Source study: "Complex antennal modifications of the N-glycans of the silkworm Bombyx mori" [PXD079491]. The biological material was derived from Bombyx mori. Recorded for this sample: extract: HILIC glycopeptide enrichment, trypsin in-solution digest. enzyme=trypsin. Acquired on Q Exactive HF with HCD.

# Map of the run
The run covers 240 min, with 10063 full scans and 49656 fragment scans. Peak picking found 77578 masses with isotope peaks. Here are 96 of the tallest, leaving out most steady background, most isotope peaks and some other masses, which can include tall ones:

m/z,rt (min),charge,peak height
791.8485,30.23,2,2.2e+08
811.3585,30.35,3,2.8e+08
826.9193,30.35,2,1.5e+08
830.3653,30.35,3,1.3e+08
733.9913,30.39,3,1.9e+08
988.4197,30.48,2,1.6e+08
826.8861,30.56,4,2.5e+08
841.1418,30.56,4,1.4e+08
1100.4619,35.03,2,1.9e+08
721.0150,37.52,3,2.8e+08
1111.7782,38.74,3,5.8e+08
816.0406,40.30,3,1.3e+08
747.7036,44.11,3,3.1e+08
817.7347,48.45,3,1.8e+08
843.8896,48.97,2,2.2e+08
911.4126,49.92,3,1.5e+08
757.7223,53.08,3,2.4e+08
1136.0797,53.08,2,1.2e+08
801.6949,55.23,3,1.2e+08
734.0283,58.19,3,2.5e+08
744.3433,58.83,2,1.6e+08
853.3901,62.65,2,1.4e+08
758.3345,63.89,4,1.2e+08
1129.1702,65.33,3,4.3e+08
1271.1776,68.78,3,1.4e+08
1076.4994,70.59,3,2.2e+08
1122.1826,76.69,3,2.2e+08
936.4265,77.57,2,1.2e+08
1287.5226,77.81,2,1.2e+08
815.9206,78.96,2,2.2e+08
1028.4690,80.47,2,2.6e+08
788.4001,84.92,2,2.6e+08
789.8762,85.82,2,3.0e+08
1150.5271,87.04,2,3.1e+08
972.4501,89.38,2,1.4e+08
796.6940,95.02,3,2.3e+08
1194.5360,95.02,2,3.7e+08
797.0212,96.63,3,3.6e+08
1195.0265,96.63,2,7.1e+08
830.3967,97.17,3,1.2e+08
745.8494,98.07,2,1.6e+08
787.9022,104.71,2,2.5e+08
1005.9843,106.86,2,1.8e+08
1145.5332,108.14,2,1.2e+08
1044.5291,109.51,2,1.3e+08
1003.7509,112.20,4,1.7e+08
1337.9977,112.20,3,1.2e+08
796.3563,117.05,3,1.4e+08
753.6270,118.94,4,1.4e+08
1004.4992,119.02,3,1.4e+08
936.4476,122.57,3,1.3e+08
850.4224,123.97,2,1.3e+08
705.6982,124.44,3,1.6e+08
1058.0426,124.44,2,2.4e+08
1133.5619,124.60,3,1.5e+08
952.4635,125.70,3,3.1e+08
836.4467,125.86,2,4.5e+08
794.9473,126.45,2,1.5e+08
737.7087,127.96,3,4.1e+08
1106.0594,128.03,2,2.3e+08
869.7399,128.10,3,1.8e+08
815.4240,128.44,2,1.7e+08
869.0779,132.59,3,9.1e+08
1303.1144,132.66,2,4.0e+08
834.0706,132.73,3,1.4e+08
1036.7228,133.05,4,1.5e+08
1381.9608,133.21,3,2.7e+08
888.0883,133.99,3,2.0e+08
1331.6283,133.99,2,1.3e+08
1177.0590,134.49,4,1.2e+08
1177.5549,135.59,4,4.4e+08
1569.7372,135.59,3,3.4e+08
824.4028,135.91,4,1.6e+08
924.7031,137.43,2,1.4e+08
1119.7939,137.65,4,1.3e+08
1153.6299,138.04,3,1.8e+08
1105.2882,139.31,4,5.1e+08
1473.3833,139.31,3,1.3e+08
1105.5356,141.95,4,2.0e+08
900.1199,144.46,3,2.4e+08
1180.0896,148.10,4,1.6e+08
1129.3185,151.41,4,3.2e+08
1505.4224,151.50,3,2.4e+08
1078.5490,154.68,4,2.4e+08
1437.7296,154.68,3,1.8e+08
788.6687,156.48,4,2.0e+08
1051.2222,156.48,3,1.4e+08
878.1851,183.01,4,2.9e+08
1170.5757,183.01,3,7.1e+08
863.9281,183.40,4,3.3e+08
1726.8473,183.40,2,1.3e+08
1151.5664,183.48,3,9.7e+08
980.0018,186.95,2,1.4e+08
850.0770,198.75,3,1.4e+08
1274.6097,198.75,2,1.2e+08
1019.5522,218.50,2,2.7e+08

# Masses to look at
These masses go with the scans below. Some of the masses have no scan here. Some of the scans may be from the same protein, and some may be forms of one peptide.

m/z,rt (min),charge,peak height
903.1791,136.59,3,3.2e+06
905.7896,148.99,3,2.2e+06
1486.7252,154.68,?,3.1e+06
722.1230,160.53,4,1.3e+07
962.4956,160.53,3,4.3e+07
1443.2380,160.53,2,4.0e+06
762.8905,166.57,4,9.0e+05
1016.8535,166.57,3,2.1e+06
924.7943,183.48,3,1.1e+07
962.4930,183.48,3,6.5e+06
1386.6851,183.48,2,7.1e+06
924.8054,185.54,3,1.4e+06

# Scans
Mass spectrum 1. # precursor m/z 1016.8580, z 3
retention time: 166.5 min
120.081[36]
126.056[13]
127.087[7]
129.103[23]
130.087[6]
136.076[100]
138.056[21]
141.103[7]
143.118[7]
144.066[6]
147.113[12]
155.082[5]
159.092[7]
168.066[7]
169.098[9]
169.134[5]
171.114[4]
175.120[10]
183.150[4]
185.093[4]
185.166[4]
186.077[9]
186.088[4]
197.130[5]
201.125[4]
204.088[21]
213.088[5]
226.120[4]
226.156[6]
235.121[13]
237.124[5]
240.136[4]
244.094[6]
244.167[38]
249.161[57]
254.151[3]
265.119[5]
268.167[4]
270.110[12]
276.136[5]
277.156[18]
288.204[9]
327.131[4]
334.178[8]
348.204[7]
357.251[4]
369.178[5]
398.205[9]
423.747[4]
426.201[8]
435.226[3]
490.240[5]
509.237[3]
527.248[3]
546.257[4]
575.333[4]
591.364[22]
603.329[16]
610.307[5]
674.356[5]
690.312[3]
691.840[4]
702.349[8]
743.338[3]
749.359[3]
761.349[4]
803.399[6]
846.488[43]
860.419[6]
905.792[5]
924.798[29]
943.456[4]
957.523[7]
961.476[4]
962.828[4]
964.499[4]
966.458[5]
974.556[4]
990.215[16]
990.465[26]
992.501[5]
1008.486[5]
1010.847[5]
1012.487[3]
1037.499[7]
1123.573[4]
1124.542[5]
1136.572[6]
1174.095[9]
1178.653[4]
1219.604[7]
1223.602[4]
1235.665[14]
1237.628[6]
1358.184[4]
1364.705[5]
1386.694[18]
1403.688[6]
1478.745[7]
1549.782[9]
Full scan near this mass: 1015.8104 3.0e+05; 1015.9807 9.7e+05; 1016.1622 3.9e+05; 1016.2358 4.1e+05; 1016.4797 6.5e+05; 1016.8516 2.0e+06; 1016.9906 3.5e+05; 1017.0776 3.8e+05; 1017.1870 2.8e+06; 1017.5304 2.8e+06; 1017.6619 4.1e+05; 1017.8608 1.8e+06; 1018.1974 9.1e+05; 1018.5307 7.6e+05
Best match: YIGPDGVTYAVTYVANEGGFQPSAPHIPK (99%)
Peak identities:
Y immonium: 136.076
a2: 249.161
y8: 846.488
y2: 244.167
F immonium: 120.081
y27^3: 924.798
y1-18: 129.103
y5: 591.364
b2: 277.156
y27^2: 1386.694
PSAPHI internal: 603.329
y12: 1235.665
PH internal: 235.121
GPD internal: 270.110
y1: 147.113
y22^2: 1174.095
AP internal: 169.098
y15: 1549.782
b7: 702.349
b3: 334.178
y9-17: 957.523
IG-28 internal: 143.118
AP-28 internal: 141.103
b12-18: 1219.604
GP-28 internal: 127.087
b10: 1037.499
PHI internal: 348.204
y14: 1478.745
y1-17: 130.087
NE internal: 244.094
b12: 1237.628
b11: 1136.572
y2-18: 226.156
b8: 803.399
TY internal: 265.119
precursor-18^3: 1010.847
PSAPH internal: 490.240
GP internal: 155.082
b9: 966.458
TY-28 internal: 237.124
a7: 674.356
y13: 1364.705
PDGV internal: 369.178
PD internal: 213.088
FQ internal: 276.136
y26^3: 905.792
y9: 974.556
AN internal: 186.088
VT internal: 201.125
y3: 357.251
IG internal: 171.114
y8^2: 423.747
PS internal: 185.093
QP internal: 226.120
IGP internal: 268.167
GPDG internal: 327.131
y21^2: 1123.573
b5: 546.257
y26^2: 1358.184
VTYA internal: 435.226

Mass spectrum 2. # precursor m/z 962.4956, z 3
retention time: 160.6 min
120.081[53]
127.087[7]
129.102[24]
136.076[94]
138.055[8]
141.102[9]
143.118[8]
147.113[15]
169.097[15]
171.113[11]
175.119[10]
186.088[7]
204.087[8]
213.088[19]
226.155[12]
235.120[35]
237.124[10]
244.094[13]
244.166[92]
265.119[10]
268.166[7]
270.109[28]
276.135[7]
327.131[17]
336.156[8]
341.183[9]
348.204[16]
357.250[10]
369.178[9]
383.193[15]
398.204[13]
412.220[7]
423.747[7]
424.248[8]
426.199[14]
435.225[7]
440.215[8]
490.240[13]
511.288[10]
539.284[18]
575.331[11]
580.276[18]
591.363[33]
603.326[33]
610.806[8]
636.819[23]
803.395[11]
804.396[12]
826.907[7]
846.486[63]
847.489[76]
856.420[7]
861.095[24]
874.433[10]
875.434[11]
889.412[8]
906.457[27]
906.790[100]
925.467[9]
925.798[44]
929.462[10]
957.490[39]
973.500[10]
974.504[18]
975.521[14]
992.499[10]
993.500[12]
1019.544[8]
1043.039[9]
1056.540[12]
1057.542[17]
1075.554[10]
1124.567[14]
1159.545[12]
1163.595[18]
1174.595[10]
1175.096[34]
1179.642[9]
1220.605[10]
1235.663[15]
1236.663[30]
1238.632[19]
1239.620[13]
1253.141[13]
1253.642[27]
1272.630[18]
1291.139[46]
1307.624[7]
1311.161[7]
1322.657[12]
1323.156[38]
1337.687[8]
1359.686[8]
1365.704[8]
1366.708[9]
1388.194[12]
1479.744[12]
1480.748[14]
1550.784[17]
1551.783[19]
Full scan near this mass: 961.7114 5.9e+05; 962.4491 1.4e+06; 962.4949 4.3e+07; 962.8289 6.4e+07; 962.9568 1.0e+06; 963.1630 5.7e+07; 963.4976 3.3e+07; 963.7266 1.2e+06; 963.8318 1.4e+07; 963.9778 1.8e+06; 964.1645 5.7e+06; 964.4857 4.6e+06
Compared with scan 1, the neutral mass is about 163.09 Da lighter. Recurring here: scan 1's y1, y2, y3, y5, y8, y8^2 and y12. Moved by the same mass: that scan's b11 to 973.500 (b10 here).
Best match: IGPDGVTYAVTYVANEGGFQPSAPHIPK (99%)
Peak identities:
Y immonium: 136.076
y2: 244.166
y8: 846.486
F immonium: 120.081
PSAPHI internal: 603.326
y5: 591.363
GPD internal: 270.109
y17^2: 906.457
y1-18: 129.102
b6: 539.284
GPDG internal: 327.131
PHI internal: 348.204
y1: 147.113
y12: 1235.663
b4: 383.193
PSAPH internal: 490.240
EGG internal: 244.094
y2-18: 226.155
b11-18: 1056.540
b9+i: 875.434
b8: 803.395
b2: 171.113
b9: 874.433
a6: 511.288
b10: 973.500
y3: 357.250
PDGV internal: 369.178
TYA internal: 336.156
b5: 440.215
a2: 143.118
b3: 268.166
y8^2: 423.747
VTYA internal: 435.225
b9-18: 856.420
a5: 412.220

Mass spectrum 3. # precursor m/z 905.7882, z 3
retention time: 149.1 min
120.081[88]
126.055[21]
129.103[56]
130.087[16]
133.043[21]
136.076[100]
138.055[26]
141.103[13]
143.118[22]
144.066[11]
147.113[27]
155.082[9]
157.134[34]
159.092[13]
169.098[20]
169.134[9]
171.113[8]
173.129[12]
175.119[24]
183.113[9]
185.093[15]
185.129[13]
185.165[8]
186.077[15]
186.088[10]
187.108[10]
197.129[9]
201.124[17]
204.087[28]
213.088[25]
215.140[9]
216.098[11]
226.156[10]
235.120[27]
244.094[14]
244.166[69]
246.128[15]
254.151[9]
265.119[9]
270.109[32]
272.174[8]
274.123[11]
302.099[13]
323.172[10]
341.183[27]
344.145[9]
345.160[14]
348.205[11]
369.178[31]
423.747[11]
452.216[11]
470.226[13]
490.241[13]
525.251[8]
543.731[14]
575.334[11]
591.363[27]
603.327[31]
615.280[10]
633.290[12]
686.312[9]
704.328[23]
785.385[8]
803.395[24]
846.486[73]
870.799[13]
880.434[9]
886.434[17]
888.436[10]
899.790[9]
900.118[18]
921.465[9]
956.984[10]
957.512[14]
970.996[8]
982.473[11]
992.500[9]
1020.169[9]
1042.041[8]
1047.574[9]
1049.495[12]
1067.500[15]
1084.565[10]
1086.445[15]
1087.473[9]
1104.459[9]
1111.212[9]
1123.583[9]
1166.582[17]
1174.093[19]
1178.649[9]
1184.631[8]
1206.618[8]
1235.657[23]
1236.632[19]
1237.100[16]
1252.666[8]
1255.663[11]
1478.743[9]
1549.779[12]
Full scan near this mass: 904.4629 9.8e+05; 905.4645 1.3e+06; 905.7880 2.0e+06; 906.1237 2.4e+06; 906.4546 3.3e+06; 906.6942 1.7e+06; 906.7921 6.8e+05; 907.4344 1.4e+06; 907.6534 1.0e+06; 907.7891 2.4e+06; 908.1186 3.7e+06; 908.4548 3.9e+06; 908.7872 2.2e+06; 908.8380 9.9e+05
Relative to scan 2, this peptide measures about 170.12 Da lighter. Recurring here: scan 2's y1, y2, y5, y8, y8^2 and y12. Shifted by that mass: scan 2's b9 to 704.328 (b7 here), b10 to 803.395 (b8 here).
Best match: PDGVTYAVTYVANEGGFQPSAPHIPK (99%)
Peak identities:
Y immonium: 136.076
F immonium: 120.081
y8: 846.486
y2: 244.166
y1-18: 129.103
b3: 270.109
b4: 369.178
PSAPHI internal: 603.327
y5: 591.363
a4: 341.183
y1: 147.113
PH internal: 235.120
b2: 213.088
b8: 803.395
b7: 704.328
y12: 1235.657
AV-28 internal: 143.118
AP internal: 169.098
y22^2: 1174.093
precursor-17^3: 900.118
b11: 1166.582
b9-18: 886.434
VT internal: 201.124
y1-17: 130.087
a2: 185.093
b10: 1067.500
y9-17: 957.512
NE internal: 244.094
PSAPH internal: 490.241
AP-28 internal: 141.103
b5: 470.226
b10-18: 1049.495
y15: 1549.779
VT-28 internal: 173.129
b6: 633.290
PHI internal: 348.205
y8^2: 423.747
b5-18: 452.216
NE-28 internal: 216.098
b6-18: 615.280
AN internal: 186.088
y2-18: 226.156
y18^2: 956.984
TY internal: 265.119
y14: 1478.743
b7-18: 686.312
precursor-18^3: 899.790
VT-18 internal: 183.113
AV internal: 171.113
b8-18: 785.385
y20^2: 1042.041

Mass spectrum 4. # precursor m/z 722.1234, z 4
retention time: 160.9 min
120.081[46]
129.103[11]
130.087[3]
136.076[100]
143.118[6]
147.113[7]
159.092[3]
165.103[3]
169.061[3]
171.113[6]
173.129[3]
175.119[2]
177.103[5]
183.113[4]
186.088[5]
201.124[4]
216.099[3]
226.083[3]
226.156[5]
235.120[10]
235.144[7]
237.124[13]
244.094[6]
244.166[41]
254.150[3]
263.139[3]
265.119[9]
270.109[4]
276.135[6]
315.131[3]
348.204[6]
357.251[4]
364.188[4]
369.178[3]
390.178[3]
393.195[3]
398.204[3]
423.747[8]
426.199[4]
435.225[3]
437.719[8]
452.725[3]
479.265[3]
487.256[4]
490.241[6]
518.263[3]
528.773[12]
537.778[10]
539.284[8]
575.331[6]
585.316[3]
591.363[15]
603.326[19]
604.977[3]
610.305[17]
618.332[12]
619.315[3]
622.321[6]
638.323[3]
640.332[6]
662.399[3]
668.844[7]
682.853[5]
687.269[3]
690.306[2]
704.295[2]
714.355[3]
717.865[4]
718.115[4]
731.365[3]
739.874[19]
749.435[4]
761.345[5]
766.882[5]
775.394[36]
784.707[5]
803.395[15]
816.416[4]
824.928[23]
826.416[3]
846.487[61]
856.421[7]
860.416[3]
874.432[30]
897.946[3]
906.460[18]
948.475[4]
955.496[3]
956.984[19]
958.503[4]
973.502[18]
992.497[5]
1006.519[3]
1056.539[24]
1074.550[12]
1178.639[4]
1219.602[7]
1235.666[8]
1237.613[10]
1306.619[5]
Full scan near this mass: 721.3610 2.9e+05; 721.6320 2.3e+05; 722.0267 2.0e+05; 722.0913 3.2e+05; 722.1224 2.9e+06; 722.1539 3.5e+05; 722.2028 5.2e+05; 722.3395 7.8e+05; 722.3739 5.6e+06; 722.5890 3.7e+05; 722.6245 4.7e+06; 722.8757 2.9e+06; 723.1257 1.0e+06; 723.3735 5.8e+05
The same neutral mass as scan 2, at another charge and at about the same time. The peaks in common include scan 2's y1, y2, y3, y5, y8, y8^2, y12 and y17^2.
Best match: IGPDGVTYAVTYVANEGGFQPSAPHIPK (99%)
Peak identities:
Y immonium: 136.076
y8: 846.487
F immonium: 120.081
y2: 244.166
y15^2: 775.394
b9: 874.432
b11-18: 1056.539
y16^2: 824.928
y14^2: 739.874
PSAPHI internal: 603.326
y18^2: 956.984
y17^2: 906.460
b10: 973.502
y5: 591.363
b8: 803.395
TY-28 internal: 237.124
b11: 1074.550
y12^2: 618.332
y1-18: 129.103
b12: 1237.613
PH internal: 235.120
TY internal: 265.119
y8^2: 423.747
y12: 1235.666
b6: 539.284
b9-18: 856.421
y1: 147.113
YV-28 internal: 235.144
b12-18: 1219.602
NE internal: 244.094
b7: 640.332
b2: 171.113
a2: 143.118
PSAPH internal: 490.241
b7-18: 622.321
PHI internal: 348.204
FQ internal: 276.135
AN internal: 186.088
y15-17^2: 766.882
y13^2: 682.853
y2-18: 226.156
precursor-17^4: 717.865
y18-17^2: 948.475
GPD internal: 270.109
precursor-17^4+i: 718.115
VT-18 internal: 183.113
VTY internal: 364.188
y3: 357.251
VT internal: 201.124
y7: 749.435
y11: 1178.639
y16-17^2: 816.416
b10-18: 955.496
y19^2: 1006.519
y18^3: 638.323
y9-17^2: 479.265
y6: 662.399
y1-17: 130.087
NE-28 internal: 216.099
y17-17^2: 897.946
YV internal: 263.139
y14-17^2: 731.365
ANE internal: 315.131
VTYA internal: 435.225
VT-28 internal: 173.129
NE-18 internal: 226.083
PDGV internal: 369.178
GGFQ internal: 390.178

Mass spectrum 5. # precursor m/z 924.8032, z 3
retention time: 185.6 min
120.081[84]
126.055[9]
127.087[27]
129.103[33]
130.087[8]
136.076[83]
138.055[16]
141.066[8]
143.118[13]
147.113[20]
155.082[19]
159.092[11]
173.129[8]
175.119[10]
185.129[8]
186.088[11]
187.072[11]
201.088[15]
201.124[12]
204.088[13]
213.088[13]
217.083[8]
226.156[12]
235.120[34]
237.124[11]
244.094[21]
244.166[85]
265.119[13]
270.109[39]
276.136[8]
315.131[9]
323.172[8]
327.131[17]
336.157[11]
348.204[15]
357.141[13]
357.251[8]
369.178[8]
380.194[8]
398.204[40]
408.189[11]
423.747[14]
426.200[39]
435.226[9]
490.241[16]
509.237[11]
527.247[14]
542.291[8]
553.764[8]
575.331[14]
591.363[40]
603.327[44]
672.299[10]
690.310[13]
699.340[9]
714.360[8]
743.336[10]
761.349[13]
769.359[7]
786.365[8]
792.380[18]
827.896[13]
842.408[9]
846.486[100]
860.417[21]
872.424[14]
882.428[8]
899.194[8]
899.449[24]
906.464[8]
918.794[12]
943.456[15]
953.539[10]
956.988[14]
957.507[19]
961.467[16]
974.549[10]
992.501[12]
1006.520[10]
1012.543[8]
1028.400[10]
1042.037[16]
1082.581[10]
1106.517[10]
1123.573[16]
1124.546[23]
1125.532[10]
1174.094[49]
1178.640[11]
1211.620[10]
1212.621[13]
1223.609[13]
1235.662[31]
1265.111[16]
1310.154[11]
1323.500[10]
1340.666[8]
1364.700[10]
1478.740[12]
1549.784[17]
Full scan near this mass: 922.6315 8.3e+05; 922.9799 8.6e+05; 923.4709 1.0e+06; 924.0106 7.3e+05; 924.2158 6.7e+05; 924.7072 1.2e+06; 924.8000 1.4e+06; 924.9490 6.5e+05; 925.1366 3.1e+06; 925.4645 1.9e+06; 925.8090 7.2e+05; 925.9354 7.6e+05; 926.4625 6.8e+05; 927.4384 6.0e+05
Relative to scan 3, the neutral mass is about 57.05 Da heavier. Shared peaks include that scan's y8, y8^2, y12, y14, y15, y18^2, y20^2 and y22^2. Shifted by that mass: scan 3's b11 to 1223.609 (b12 here).
Best match: GPDGVTYAVTYVANEGGFQPSAPHIPK (90%); else PGDGVTYAVTYVANEGGFQPSAPHIPK (5%)
Peak identities (top candidate):
y8: 846.486
y2: 244.166
F immonium: 120.081
Y immonium: 136.076
y22^2: 1174.094
PSAPHI internal: 603.327
y5: 591.363
a5: 398.204
b3: 270.109
b5: 426.200
PH internal: 235.120
y1-18: 129.103
y12: 1235.662
a2: 127.087
b9: 860.417
NE internal: 244.094
y1: 147.113
b2: 155.082
b4: 327.131
y15: 1549.784
b10: 961.467
b25^2: 1265.111
PSAPH internal: 490.241
y20^2: 1042.037
y21^2: 1123.573
PHI internal: 348.204
b10-18: 943.456
y18^2: 956.988
y8^2: 423.747
b6: 527.247
PD internal: 213.088
b7: 690.310
b8: 761.349
b12: 1223.609
TY internal: 265.119
precursor-18^3: 918.794
y2-18: 226.156
VT internal: 201.124
y14: 1478.740
b5-18: 408.189
y11: 1178.640
EG internal: 187.072
TY-28 internal: 237.124
b6-18: 509.237
TYA internal: 336.157
AN internal: 186.088
b8-18: 743.336
y9: 974.549
y19^2: 1006.520
b11-18: 1106.517
y13: 1364.700
b7-18: 672.299
b9-18: 842.408
ANE internal: 315.131
VTYA internal: 435.226
FQ internal: 276.136
y3: 357.251
y1-17: 130.087
VT-28 internal: 173.129
y17^2: 906.464
PDGV internal: 369.178

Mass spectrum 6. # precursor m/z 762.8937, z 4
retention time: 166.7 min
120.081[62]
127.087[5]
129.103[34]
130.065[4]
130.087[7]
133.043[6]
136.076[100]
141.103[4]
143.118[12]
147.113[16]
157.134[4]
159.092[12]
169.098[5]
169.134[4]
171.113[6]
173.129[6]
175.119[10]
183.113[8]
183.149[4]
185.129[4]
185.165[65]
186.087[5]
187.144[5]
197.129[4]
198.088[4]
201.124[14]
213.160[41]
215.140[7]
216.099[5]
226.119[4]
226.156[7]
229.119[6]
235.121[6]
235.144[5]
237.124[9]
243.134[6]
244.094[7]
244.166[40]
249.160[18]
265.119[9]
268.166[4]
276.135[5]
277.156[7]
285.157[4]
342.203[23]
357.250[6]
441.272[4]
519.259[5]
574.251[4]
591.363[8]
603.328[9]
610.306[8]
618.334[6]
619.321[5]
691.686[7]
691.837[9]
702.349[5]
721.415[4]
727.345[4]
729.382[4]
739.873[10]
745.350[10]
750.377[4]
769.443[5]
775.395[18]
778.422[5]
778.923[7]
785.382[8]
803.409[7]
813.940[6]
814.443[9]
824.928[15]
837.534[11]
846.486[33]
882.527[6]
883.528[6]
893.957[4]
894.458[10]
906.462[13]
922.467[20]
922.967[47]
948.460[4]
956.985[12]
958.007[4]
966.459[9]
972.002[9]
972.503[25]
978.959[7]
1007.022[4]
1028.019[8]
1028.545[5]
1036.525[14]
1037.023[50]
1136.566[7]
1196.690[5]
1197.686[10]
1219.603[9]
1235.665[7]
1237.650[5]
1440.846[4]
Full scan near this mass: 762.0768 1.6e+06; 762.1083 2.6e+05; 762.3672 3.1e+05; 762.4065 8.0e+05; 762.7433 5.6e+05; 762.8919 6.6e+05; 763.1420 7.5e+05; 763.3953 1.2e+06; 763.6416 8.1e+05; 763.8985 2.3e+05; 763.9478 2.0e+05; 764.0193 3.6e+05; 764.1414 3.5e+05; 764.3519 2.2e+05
Same neutral mass as scan 1, at another charge and at about the same time. The peaks in common include that scan's b9, b11, y1, y2, y3, y5, y8 and y12.
Best match: YIGPDGVTYAVTYVANEGGFQPSAPHIPK (99%)
Peak identities:
Y immonium: 136.076
F immonium: 120.081
y2: 244.166
y1-18: 129.103
y8: 846.486
a2: 249.160
y15^2: 775.395
y1: 147.113
y16^2: 824.928
y17^2: 906.462
y18^2: 956.985
y14^2: 739.873
PSAPHI internal: 603.328
b12-18: 1219.603
b9: 966.459
y5: 591.363
b8-18: 785.382
y1-17: 130.087
y2-18: 226.156
EGG internal: 244.094
y12: 1235.665
b11: 1136.566
b2: 277.156
y12^2: 618.334
y3: 357.250
b7: 702.349
IGP internal: 268.166
VAN internal: 285.157

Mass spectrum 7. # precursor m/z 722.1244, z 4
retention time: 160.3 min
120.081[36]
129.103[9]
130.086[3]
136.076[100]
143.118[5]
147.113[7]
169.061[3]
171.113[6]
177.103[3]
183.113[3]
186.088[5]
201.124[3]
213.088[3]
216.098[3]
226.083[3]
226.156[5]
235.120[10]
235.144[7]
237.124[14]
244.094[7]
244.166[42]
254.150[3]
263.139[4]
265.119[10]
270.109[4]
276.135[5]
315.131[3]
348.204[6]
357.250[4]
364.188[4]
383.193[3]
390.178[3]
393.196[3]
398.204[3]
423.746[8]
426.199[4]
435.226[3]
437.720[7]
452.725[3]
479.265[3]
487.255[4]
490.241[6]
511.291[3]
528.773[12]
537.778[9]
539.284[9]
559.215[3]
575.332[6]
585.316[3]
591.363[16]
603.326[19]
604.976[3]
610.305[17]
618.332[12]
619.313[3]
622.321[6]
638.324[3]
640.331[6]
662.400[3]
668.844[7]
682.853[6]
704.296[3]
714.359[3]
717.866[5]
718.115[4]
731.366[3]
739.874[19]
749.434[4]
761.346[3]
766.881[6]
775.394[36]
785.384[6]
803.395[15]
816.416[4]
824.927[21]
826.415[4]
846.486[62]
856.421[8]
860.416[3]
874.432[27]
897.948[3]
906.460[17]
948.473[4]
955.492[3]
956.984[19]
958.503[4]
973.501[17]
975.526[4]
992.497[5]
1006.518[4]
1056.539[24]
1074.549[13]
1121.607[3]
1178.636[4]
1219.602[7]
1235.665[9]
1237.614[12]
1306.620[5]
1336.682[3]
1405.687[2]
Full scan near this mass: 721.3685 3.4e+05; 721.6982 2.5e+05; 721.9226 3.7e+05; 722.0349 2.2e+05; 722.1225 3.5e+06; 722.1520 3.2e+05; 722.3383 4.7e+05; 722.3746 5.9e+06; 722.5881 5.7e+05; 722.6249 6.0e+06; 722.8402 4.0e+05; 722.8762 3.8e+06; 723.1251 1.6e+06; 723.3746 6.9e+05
Same neutral mass as scan 2, in a different charge state and at about the same time. The peaks in common include that scan's y1, y2, y3, y5, y8, y8^2, y12 and y17^2.
Best match: IGPDGVTYAVTYVANEGGFQPSAPHIPK (99%)
Peak identities:
Y immonium: 136.076
y8: 846.486
y2: 244.166
F immonium: 120.081
y15^2: 775.394
b9: 874.432
b11-18: 1056.539
y16^2: 824.927
PSAPHI internal: 603.326
y14^2: 739.874
y18^2: 956.984
y17^2: 906.460
b10: 973.501
y5: 591.363
b8: 803.395
TY-28 internal: 237.124
b11: 1074.549
b12: 1237.614
y12^2: 618.332
PH internal: 235.120
TY internal: 265.119
y1-18: 129.103
b6: 539.284
y12: 1235.665
y8^2: 423.746
b9-18: 856.421
b12-18: 1219.602
y1: 147.113
YV-28 internal: 235.144
NE internal: 244.094
b8-18: 785.384
PSAPH internal: 490.241
b2: 171.113
y13^2: 682.853
PHI internal: 348.204
b7: 640.331
b7-18: 622.321
y15-17^2: 766.881
y2-18: 226.156
a2: 143.118
AN internal: 186.088
precursor-17^4: 717.866
FQ internal: 276.135
precursor-17^4+i: 718.115
GPD internal: 270.109
y11: 1178.636
y16-17^2: 816.416
y7: 749.434
VTY internal: 364.188
y3: 357.250
y18-17^2: 948.473
YV internal: 263.139
y19^2: 1006.518
y17-17^2: 897.948
VT-18 internal: 183.113
b10-18: 955.492
y18^3: 638.324
y6: 662.400
VT internal: 201.124
y9-17^2: 479.265
y14-17^2: 731.366
NE-18 internal: 226.083
y1-17: 130.086
NE-28 internal: 216.098
ANE internal: 315.131
PD internal: 213.088
VTYA internal: 435.226
b4: 383.193
y10: 1121.607
a6: 511.291
b13: 1336.682
GGFQ internal: 390.178

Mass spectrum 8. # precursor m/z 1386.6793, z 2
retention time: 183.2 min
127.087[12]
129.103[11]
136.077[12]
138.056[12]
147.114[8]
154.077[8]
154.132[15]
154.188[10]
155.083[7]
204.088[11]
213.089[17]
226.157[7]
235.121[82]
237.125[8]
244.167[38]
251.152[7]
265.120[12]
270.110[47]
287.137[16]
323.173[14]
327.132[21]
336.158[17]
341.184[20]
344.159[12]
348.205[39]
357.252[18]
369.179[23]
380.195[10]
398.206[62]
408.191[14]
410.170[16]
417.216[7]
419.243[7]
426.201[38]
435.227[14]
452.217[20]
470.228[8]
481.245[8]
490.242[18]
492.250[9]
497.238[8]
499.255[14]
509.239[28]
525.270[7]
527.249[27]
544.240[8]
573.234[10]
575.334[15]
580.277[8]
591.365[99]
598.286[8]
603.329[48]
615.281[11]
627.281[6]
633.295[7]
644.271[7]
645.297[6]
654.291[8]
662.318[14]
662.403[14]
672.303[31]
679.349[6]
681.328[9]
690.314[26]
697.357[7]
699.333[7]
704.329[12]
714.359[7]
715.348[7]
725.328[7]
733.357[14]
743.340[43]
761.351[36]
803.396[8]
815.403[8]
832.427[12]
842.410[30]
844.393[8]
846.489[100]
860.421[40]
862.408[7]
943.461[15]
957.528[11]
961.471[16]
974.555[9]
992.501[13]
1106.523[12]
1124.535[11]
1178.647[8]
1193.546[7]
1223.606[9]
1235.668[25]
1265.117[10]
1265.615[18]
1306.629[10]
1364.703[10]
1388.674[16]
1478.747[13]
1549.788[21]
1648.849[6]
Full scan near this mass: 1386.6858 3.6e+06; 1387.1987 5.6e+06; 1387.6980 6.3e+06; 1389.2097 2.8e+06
Same neutral mass as scan 5, in a different charge state, but 2 min earlier. Shared peaks include scan 5's y5, y8, y9, y11, y12, y13, y14 and y15.
Best match: GPDGVTYAVTYVANEGGFQPSAPHIPK (99%)
Peak identities:
y8: 846.489
y5: 591.365
PH internal: 235.121
a5: 398.206
PSAPHI internal: 603.329
b3: 270.110
b8-18: 743.340
b9: 860.421
PHI internal: 348.205
b5: 426.201
y2: 244.167
b8: 761.351
b7-18: 672.303
b9-18: 842.410
b6-18: 509.239
b6: 527.249
b7: 690.314
y12: 1235.668
PDGV internal: 369.179
y15: 1549.788
b4: 327.132
PSAPH internal: 490.242
y3: 357.252
b25^2+i: 1265.615
PD internal: 213.089
TYA internal: 336.158
b10: 961.471
b10-18: 943.461
y6: 662.403
a8: 733.357
a7: 662.318
b5-18: 408.191
a6: 499.255
VTYA internal: 435.227
y14: 1478.747
TY internal: 265.120
a2: 127.087
b11-18: 1106.523
Y immonium: 136.077
a9: 832.427
y1-18: 129.103
b11: 1124.535
y9-17: 957.528
b25^2: 1265.117
y13: 1364.703
y9: 974.555
b12: 1223.606
TY-28 internal: 237.125
y11: 1178.647
PDGVT internal: 470.228
y1: 147.114
PDGVTY internal: 633.295
b2: 155.083
APHI internal: 419.243
HI internal: 251.152
y2-18: 226.157
y16: 1648.849

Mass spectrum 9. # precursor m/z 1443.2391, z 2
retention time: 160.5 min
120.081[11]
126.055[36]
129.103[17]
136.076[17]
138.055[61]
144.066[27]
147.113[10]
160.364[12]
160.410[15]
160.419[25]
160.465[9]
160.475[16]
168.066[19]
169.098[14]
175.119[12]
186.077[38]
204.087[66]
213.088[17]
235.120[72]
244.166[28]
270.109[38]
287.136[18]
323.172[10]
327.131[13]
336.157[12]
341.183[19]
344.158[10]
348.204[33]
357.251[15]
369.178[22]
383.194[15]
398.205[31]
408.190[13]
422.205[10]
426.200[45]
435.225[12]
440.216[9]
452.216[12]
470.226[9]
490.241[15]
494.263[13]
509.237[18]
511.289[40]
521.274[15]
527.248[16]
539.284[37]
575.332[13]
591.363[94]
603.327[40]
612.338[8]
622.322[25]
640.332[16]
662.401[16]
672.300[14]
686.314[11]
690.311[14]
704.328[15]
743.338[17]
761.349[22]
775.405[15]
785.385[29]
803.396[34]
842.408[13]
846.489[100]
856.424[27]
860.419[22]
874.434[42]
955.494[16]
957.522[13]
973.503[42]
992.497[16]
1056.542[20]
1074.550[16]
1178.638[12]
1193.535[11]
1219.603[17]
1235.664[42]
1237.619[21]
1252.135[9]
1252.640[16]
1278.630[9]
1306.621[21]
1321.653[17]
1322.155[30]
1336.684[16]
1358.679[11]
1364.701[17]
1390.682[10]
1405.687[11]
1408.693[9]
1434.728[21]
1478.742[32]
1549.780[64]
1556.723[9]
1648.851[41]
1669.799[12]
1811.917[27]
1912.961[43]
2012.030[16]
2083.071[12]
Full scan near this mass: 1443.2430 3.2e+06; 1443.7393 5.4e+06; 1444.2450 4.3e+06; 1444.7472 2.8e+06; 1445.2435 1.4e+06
The same neutral mass as scan 4, in a different charge state and at about the same time. Recurring here: scan 4's y1, y2, y3, y5, y6, y8, y11 and y12.
Best match: IGPDGVTYAVTYVANEGGFQPSAPHIPK (99%)
Peak identities:
y8: 846.489
y5: 591.363
PH internal: 235.120
y15: 1549.780
y18: 1912.961
y12: 1235.664
b10: 973.503
b9: 874.434
y16: 1648.851
a6: 511.289
PSAPHI internal: 603.327
GPD internal: 270.109
b6: 539.284
b8: 803.396
PHI internal: 348.204
y14: 1478.742
b26^2+i: 1322.155
b8-18: 785.385
y2: 244.166
b9-18: 856.424
y17: 1811.917
b7-18: 622.322
PDGV internal: 369.178
precursor-17^2: 1434.728
b12: 1237.619
b11-18: 1056.542
Y immonium: 136.076
y13: 1364.701
b12-18: 1219.603
b26^2: 1321.653
PD internal: 213.088
y1-18: 129.103
b13: 1336.684
b7: 640.332
b10-18: 955.494
b11: 1074.550
y6: 662.401
y19: 2012.030
y24^2+i: 1252.640
PSAPH internal: 490.241
b4: 383.194
y3: 357.251
a8: 775.405
b6-18: 521.274
AP internal: 169.098
y9-17: 957.522
GPDG internal: 327.131
VTYA internal: 435.225
y11: 1178.638
y20: 2083.071
TYA internal: 336.157
F immonium: 120.081
b5-18: 422.205
y1: 147.113
b5: 440.216
PDGVT internal: 470.226
y24^2: 1252.135
a7: 612.338

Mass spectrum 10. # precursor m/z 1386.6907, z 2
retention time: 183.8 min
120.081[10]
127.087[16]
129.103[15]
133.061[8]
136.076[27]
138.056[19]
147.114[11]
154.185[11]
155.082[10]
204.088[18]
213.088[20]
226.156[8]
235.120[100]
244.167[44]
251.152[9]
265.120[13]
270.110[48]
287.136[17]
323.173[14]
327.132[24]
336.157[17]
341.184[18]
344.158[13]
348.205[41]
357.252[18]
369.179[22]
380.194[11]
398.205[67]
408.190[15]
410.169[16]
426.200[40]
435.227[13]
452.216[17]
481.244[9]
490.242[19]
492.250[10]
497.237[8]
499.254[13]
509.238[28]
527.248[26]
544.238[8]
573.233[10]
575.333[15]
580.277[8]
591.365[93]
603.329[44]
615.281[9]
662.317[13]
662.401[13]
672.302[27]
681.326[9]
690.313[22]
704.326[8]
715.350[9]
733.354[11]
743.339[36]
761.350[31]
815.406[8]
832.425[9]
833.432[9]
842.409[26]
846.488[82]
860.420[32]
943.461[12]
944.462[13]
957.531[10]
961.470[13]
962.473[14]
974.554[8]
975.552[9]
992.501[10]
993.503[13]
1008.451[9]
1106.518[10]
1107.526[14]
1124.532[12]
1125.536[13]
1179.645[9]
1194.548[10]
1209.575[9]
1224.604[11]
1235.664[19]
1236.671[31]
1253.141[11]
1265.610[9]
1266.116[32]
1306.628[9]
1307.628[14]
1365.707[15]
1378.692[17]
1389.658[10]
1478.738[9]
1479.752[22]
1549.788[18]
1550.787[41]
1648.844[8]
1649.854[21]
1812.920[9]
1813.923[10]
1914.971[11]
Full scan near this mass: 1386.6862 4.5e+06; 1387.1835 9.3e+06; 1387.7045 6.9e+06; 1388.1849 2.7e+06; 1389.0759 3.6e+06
The same neutral mass as scan 5, in a different charge state, but 2 min earlier. Recurring here: that scan's y2, y3, y5, y8, y9, y12, y14 and y15.
Best match: GPDGVTYAVTYVANEGGFQPSAPHIPK (99%)
Peak identities:
PH internal: 235.120
y5: 591.365
y8: 846.488
a5: 398.205
b3: 270.110
y2: 244.167
PSAPHI internal: 603.329
PHI internal: 348.205
b5: 426.200
b8-18: 743.339
b9: 860.420
b8: 761.350
b6-18: 509.238
Y immonium: 136.076
b7-18: 672.302
b6: 527.248
b9-18: 842.409
b4: 327.132
b7: 690.313
PDGV internal: 369.179
PD internal: 213.088
PSAPH internal: 490.242
y12: 1235.664
y15: 1549.788
y3: 357.252
TYA internal: 336.157
a2: 127.087
y1-18: 129.103
b5-18: 408.190
b10+i: 962.473
b11-18+i: 1107.526
b10: 961.470
a6: 499.254
a7: 662.317
b10-18+i: 944.462
TY internal: 265.120
b11+i: 1125.536
y6: 662.401
VTYA internal: 435.227
b10-18: 943.461
b11: 1124.532
a8: 733.354
y1: 147.114
F immonium: 120.081
b11-18: 1106.518
b2: 155.082
y9+i: 975.552
a9+i: 833.432
HI internal: 251.152
a9: 832.425
y14: 1478.738
y16: 1648.844
y9: 974.554
y2-18: 226.156

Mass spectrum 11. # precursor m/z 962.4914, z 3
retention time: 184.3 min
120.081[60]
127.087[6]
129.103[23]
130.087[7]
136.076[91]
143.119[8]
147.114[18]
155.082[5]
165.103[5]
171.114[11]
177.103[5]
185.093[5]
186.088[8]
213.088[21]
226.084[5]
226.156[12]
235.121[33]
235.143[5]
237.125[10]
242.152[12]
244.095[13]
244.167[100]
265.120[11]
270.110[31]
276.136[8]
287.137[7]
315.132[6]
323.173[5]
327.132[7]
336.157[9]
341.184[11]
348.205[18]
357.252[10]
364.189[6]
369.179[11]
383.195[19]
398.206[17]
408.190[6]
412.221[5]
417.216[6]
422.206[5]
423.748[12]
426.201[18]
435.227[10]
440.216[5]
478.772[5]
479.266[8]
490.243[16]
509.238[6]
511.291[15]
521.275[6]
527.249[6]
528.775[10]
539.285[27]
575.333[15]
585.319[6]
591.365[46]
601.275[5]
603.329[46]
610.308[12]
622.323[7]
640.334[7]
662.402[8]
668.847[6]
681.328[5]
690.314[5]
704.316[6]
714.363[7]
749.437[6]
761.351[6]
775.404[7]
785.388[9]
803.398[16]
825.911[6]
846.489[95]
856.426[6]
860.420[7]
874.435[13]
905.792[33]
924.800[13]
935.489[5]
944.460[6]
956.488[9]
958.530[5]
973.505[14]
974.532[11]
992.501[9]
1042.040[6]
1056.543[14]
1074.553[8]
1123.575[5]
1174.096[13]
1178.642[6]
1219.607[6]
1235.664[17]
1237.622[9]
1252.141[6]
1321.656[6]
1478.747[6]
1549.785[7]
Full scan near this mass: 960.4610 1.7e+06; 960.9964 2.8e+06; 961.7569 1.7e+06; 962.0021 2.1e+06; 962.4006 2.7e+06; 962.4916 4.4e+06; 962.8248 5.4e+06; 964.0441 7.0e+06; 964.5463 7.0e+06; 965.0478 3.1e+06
The same neutral mass as scan 9, at another charge, but 24 min later. Shared peaks include scan 9's y5, y6, y8, y11, y12, y14, y15 and y24^2.
Best match: IGPDGVTYAVTYVANEGGFQPSAPHIPK (99%)
Peak identities:
y2: 244.167
y8: 846.489
Y immonium: 136.076
F immonium: 120.081
y5: 591.365
PSAPHI internal: 603.329
PH internal: 235.121
y26^3: 905.792
GPD internal: 270.110
b6: 539.285
y1-18: 129.103
PD internal: 213.088
b4: 383.195
PHI internal: 348.205
y1: 147.114
y12: 1235.664
PSAPH internal: 490.243
b8: 803.398
a6: 511.291
b10: 973.505
b11-18: 1056.543
y22^2: 1174.096
b9: 874.435
y27^3: 924.800
NE internal: 244.095
y2-18: 226.156
y8^2: 423.748
TY internal: 265.120
PDGV internal: 369.179
b2: 171.114
y3: 357.252
VTYA internal: 435.227
TY-28 internal: 237.125
precursor-18^3: 956.488
b12: 1237.622
TYA internal: 336.157
b8-18: 785.388
b11: 1074.553
FQ internal: 276.136
AN internal: 186.088
a2: 143.119
y9-17^2: 479.266
y6: 662.402
GPDG internal: 327.132
b7-18: 622.323
b7: 640.334
y15: 1549.785
a8: 775.404
y1-17: 130.087
y14: 1478.747
GP-28 internal: 127.087
y24^2: 1252.141
y7: 749.437
b6-18: 521.275
b26^2: 1321.656
y11: 1178.642
VTY internal: 364.189
b12-18: 1219.607
b9-18: 856.426
y20^2: 1042.040
ANE internal: 315.132
y21^2: 1123.575
b5: 440.216
y9-18^2: 478.772
NE-18 internal: 226.084
PS internal: 185.093
GP internal: 155.082
b5-18: 422.206
a5: 412.221

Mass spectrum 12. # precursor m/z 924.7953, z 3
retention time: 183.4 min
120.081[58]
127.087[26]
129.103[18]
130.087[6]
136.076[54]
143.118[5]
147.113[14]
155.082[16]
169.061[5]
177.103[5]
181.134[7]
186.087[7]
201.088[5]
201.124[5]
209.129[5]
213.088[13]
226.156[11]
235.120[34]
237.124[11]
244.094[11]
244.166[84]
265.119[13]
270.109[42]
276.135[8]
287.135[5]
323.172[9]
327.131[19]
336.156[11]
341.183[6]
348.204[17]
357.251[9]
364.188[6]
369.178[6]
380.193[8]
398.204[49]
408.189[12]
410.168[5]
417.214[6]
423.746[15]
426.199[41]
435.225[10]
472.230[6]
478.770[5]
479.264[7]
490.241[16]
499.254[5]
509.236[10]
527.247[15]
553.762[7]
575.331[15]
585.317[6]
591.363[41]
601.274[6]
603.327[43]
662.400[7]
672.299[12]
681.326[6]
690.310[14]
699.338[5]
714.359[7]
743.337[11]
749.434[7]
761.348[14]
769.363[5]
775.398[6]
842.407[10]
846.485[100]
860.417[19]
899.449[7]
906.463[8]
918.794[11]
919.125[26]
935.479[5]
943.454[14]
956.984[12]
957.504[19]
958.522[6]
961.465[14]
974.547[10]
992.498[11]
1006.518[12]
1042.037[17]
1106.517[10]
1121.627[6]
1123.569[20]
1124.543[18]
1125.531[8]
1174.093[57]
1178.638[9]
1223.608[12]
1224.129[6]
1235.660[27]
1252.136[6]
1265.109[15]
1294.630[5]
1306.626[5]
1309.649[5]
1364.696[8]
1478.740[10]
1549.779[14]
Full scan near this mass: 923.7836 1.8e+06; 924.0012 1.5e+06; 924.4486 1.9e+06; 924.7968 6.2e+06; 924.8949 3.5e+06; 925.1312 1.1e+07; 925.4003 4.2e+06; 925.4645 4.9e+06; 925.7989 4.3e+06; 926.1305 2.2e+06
Same neutral mass as scan 10, at another charge and at about the same time. The peaks in common include scan 10's y3, y5, y6, y8, y9, y12, y14 and y15.
Best match: GPDGVTYAVTYVANEGGFQPSAPHIPK (95%)
Peak identities:
y8: 846.485
y2: 244.166
F immonium: 120.081
y22^2: 1174.093
Y immonium: 136.076
a5: 398.204
PSAPHI internal: 603.327
b3: 270.109
b5: 426.199
y5: 591.363
PH internal: 235.120
y12: 1235.660
a2: 127.087
precursor-17^3: 919.125
y21^2: 1123.569
b9: 860.417
b4: 327.131
y1-18: 129.103
y20^2: 1042.037
PHI internal: 348.204
PSAPH internal: 490.241
b2: 155.082
y8^2: 423.746
b25^2: 1265.109
b6: 527.247
b8: 761.348
b10-18: 943.454
b10: 961.465
y1: 147.113
y15: 1549.779
b7: 690.310
TY internal: 265.119
PD internal: 213.088
b5-18: 408.189
y19^2: 1006.518
b12: 1223.608
b7-18: 672.299
y18^2: 956.984
NE internal: 244.094
b8-18: 743.337
TY-28 internal: 237.124
precursor-18^3: 918.794
TYA internal: 336.156
y2-18: 226.156
y14: 1478.740
b6-18: 509.236
y9: 974.547
VTYA internal: 435.225
b11-18: 1106.517
b9-18: 842.407
y11: 1178.638
y3: 357.251
y13: 1364.696
y17^2: 906.463
FQ internal: 276.135
y6: 662.400
AN internal: 186.087
y7: 749.434
y9-17^2: 479.264
y24^2: 1252.136
PDGV internal: 369.178
VTY internal: 364.188
y15^2: 775.398
y1-17: 130.087
y25^2: 1309.649
VT internal: 201.124
a6: 499.254
y9-18^2: 478.770
b13: 1294.630

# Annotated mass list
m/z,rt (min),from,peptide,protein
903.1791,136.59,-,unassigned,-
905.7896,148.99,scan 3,PDGVTYAVTYVANEGGFQPSAPHIPK,LCP18 (O96052)
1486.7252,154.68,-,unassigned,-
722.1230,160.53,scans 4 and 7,IGPDGVTYAVTYVANEGGFQPSAPHIPK,LCP18 (O96052)
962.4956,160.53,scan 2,IGPDGVTYAVTYVANEGGFQPSAPHIPK,LCP18 (O96052)
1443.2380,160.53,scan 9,IGPDGVTYAVTYVANEGGFQPSAPHIPK,LCP18 (O96052)
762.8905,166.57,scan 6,YIGPDGVTYAVTYVANEGGFQPSAPHIPK,LCP18 (O96052)
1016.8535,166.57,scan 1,YIGPDGVTYAVTYVANEGGFQPSAPHIPK,LCP18 (O96052)
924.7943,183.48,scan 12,GPDGVTYAVTYVANEGGFQPSAPHIPK,LCP18 (O96052)
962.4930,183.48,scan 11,IGPDGVTYAVTYVANEGGFQPSAPHIPK,LCP18 (O96052)
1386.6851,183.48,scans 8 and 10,GPDGVTYAVTYVANEGGFQPSAPHIPK,LCP18 (O96052)
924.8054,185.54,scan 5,GPDGVTYAVTYVANEGGFQPSAPHIPK,LCP18 (O96052)

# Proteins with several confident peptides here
- Scans 1, 2, 3, 4, 5, 6, 7, 8, 9, 10, 11 and 12: 4 peptides of LCP18 (692371, O96052). These scans cover residues 76-104 of its 105 residues.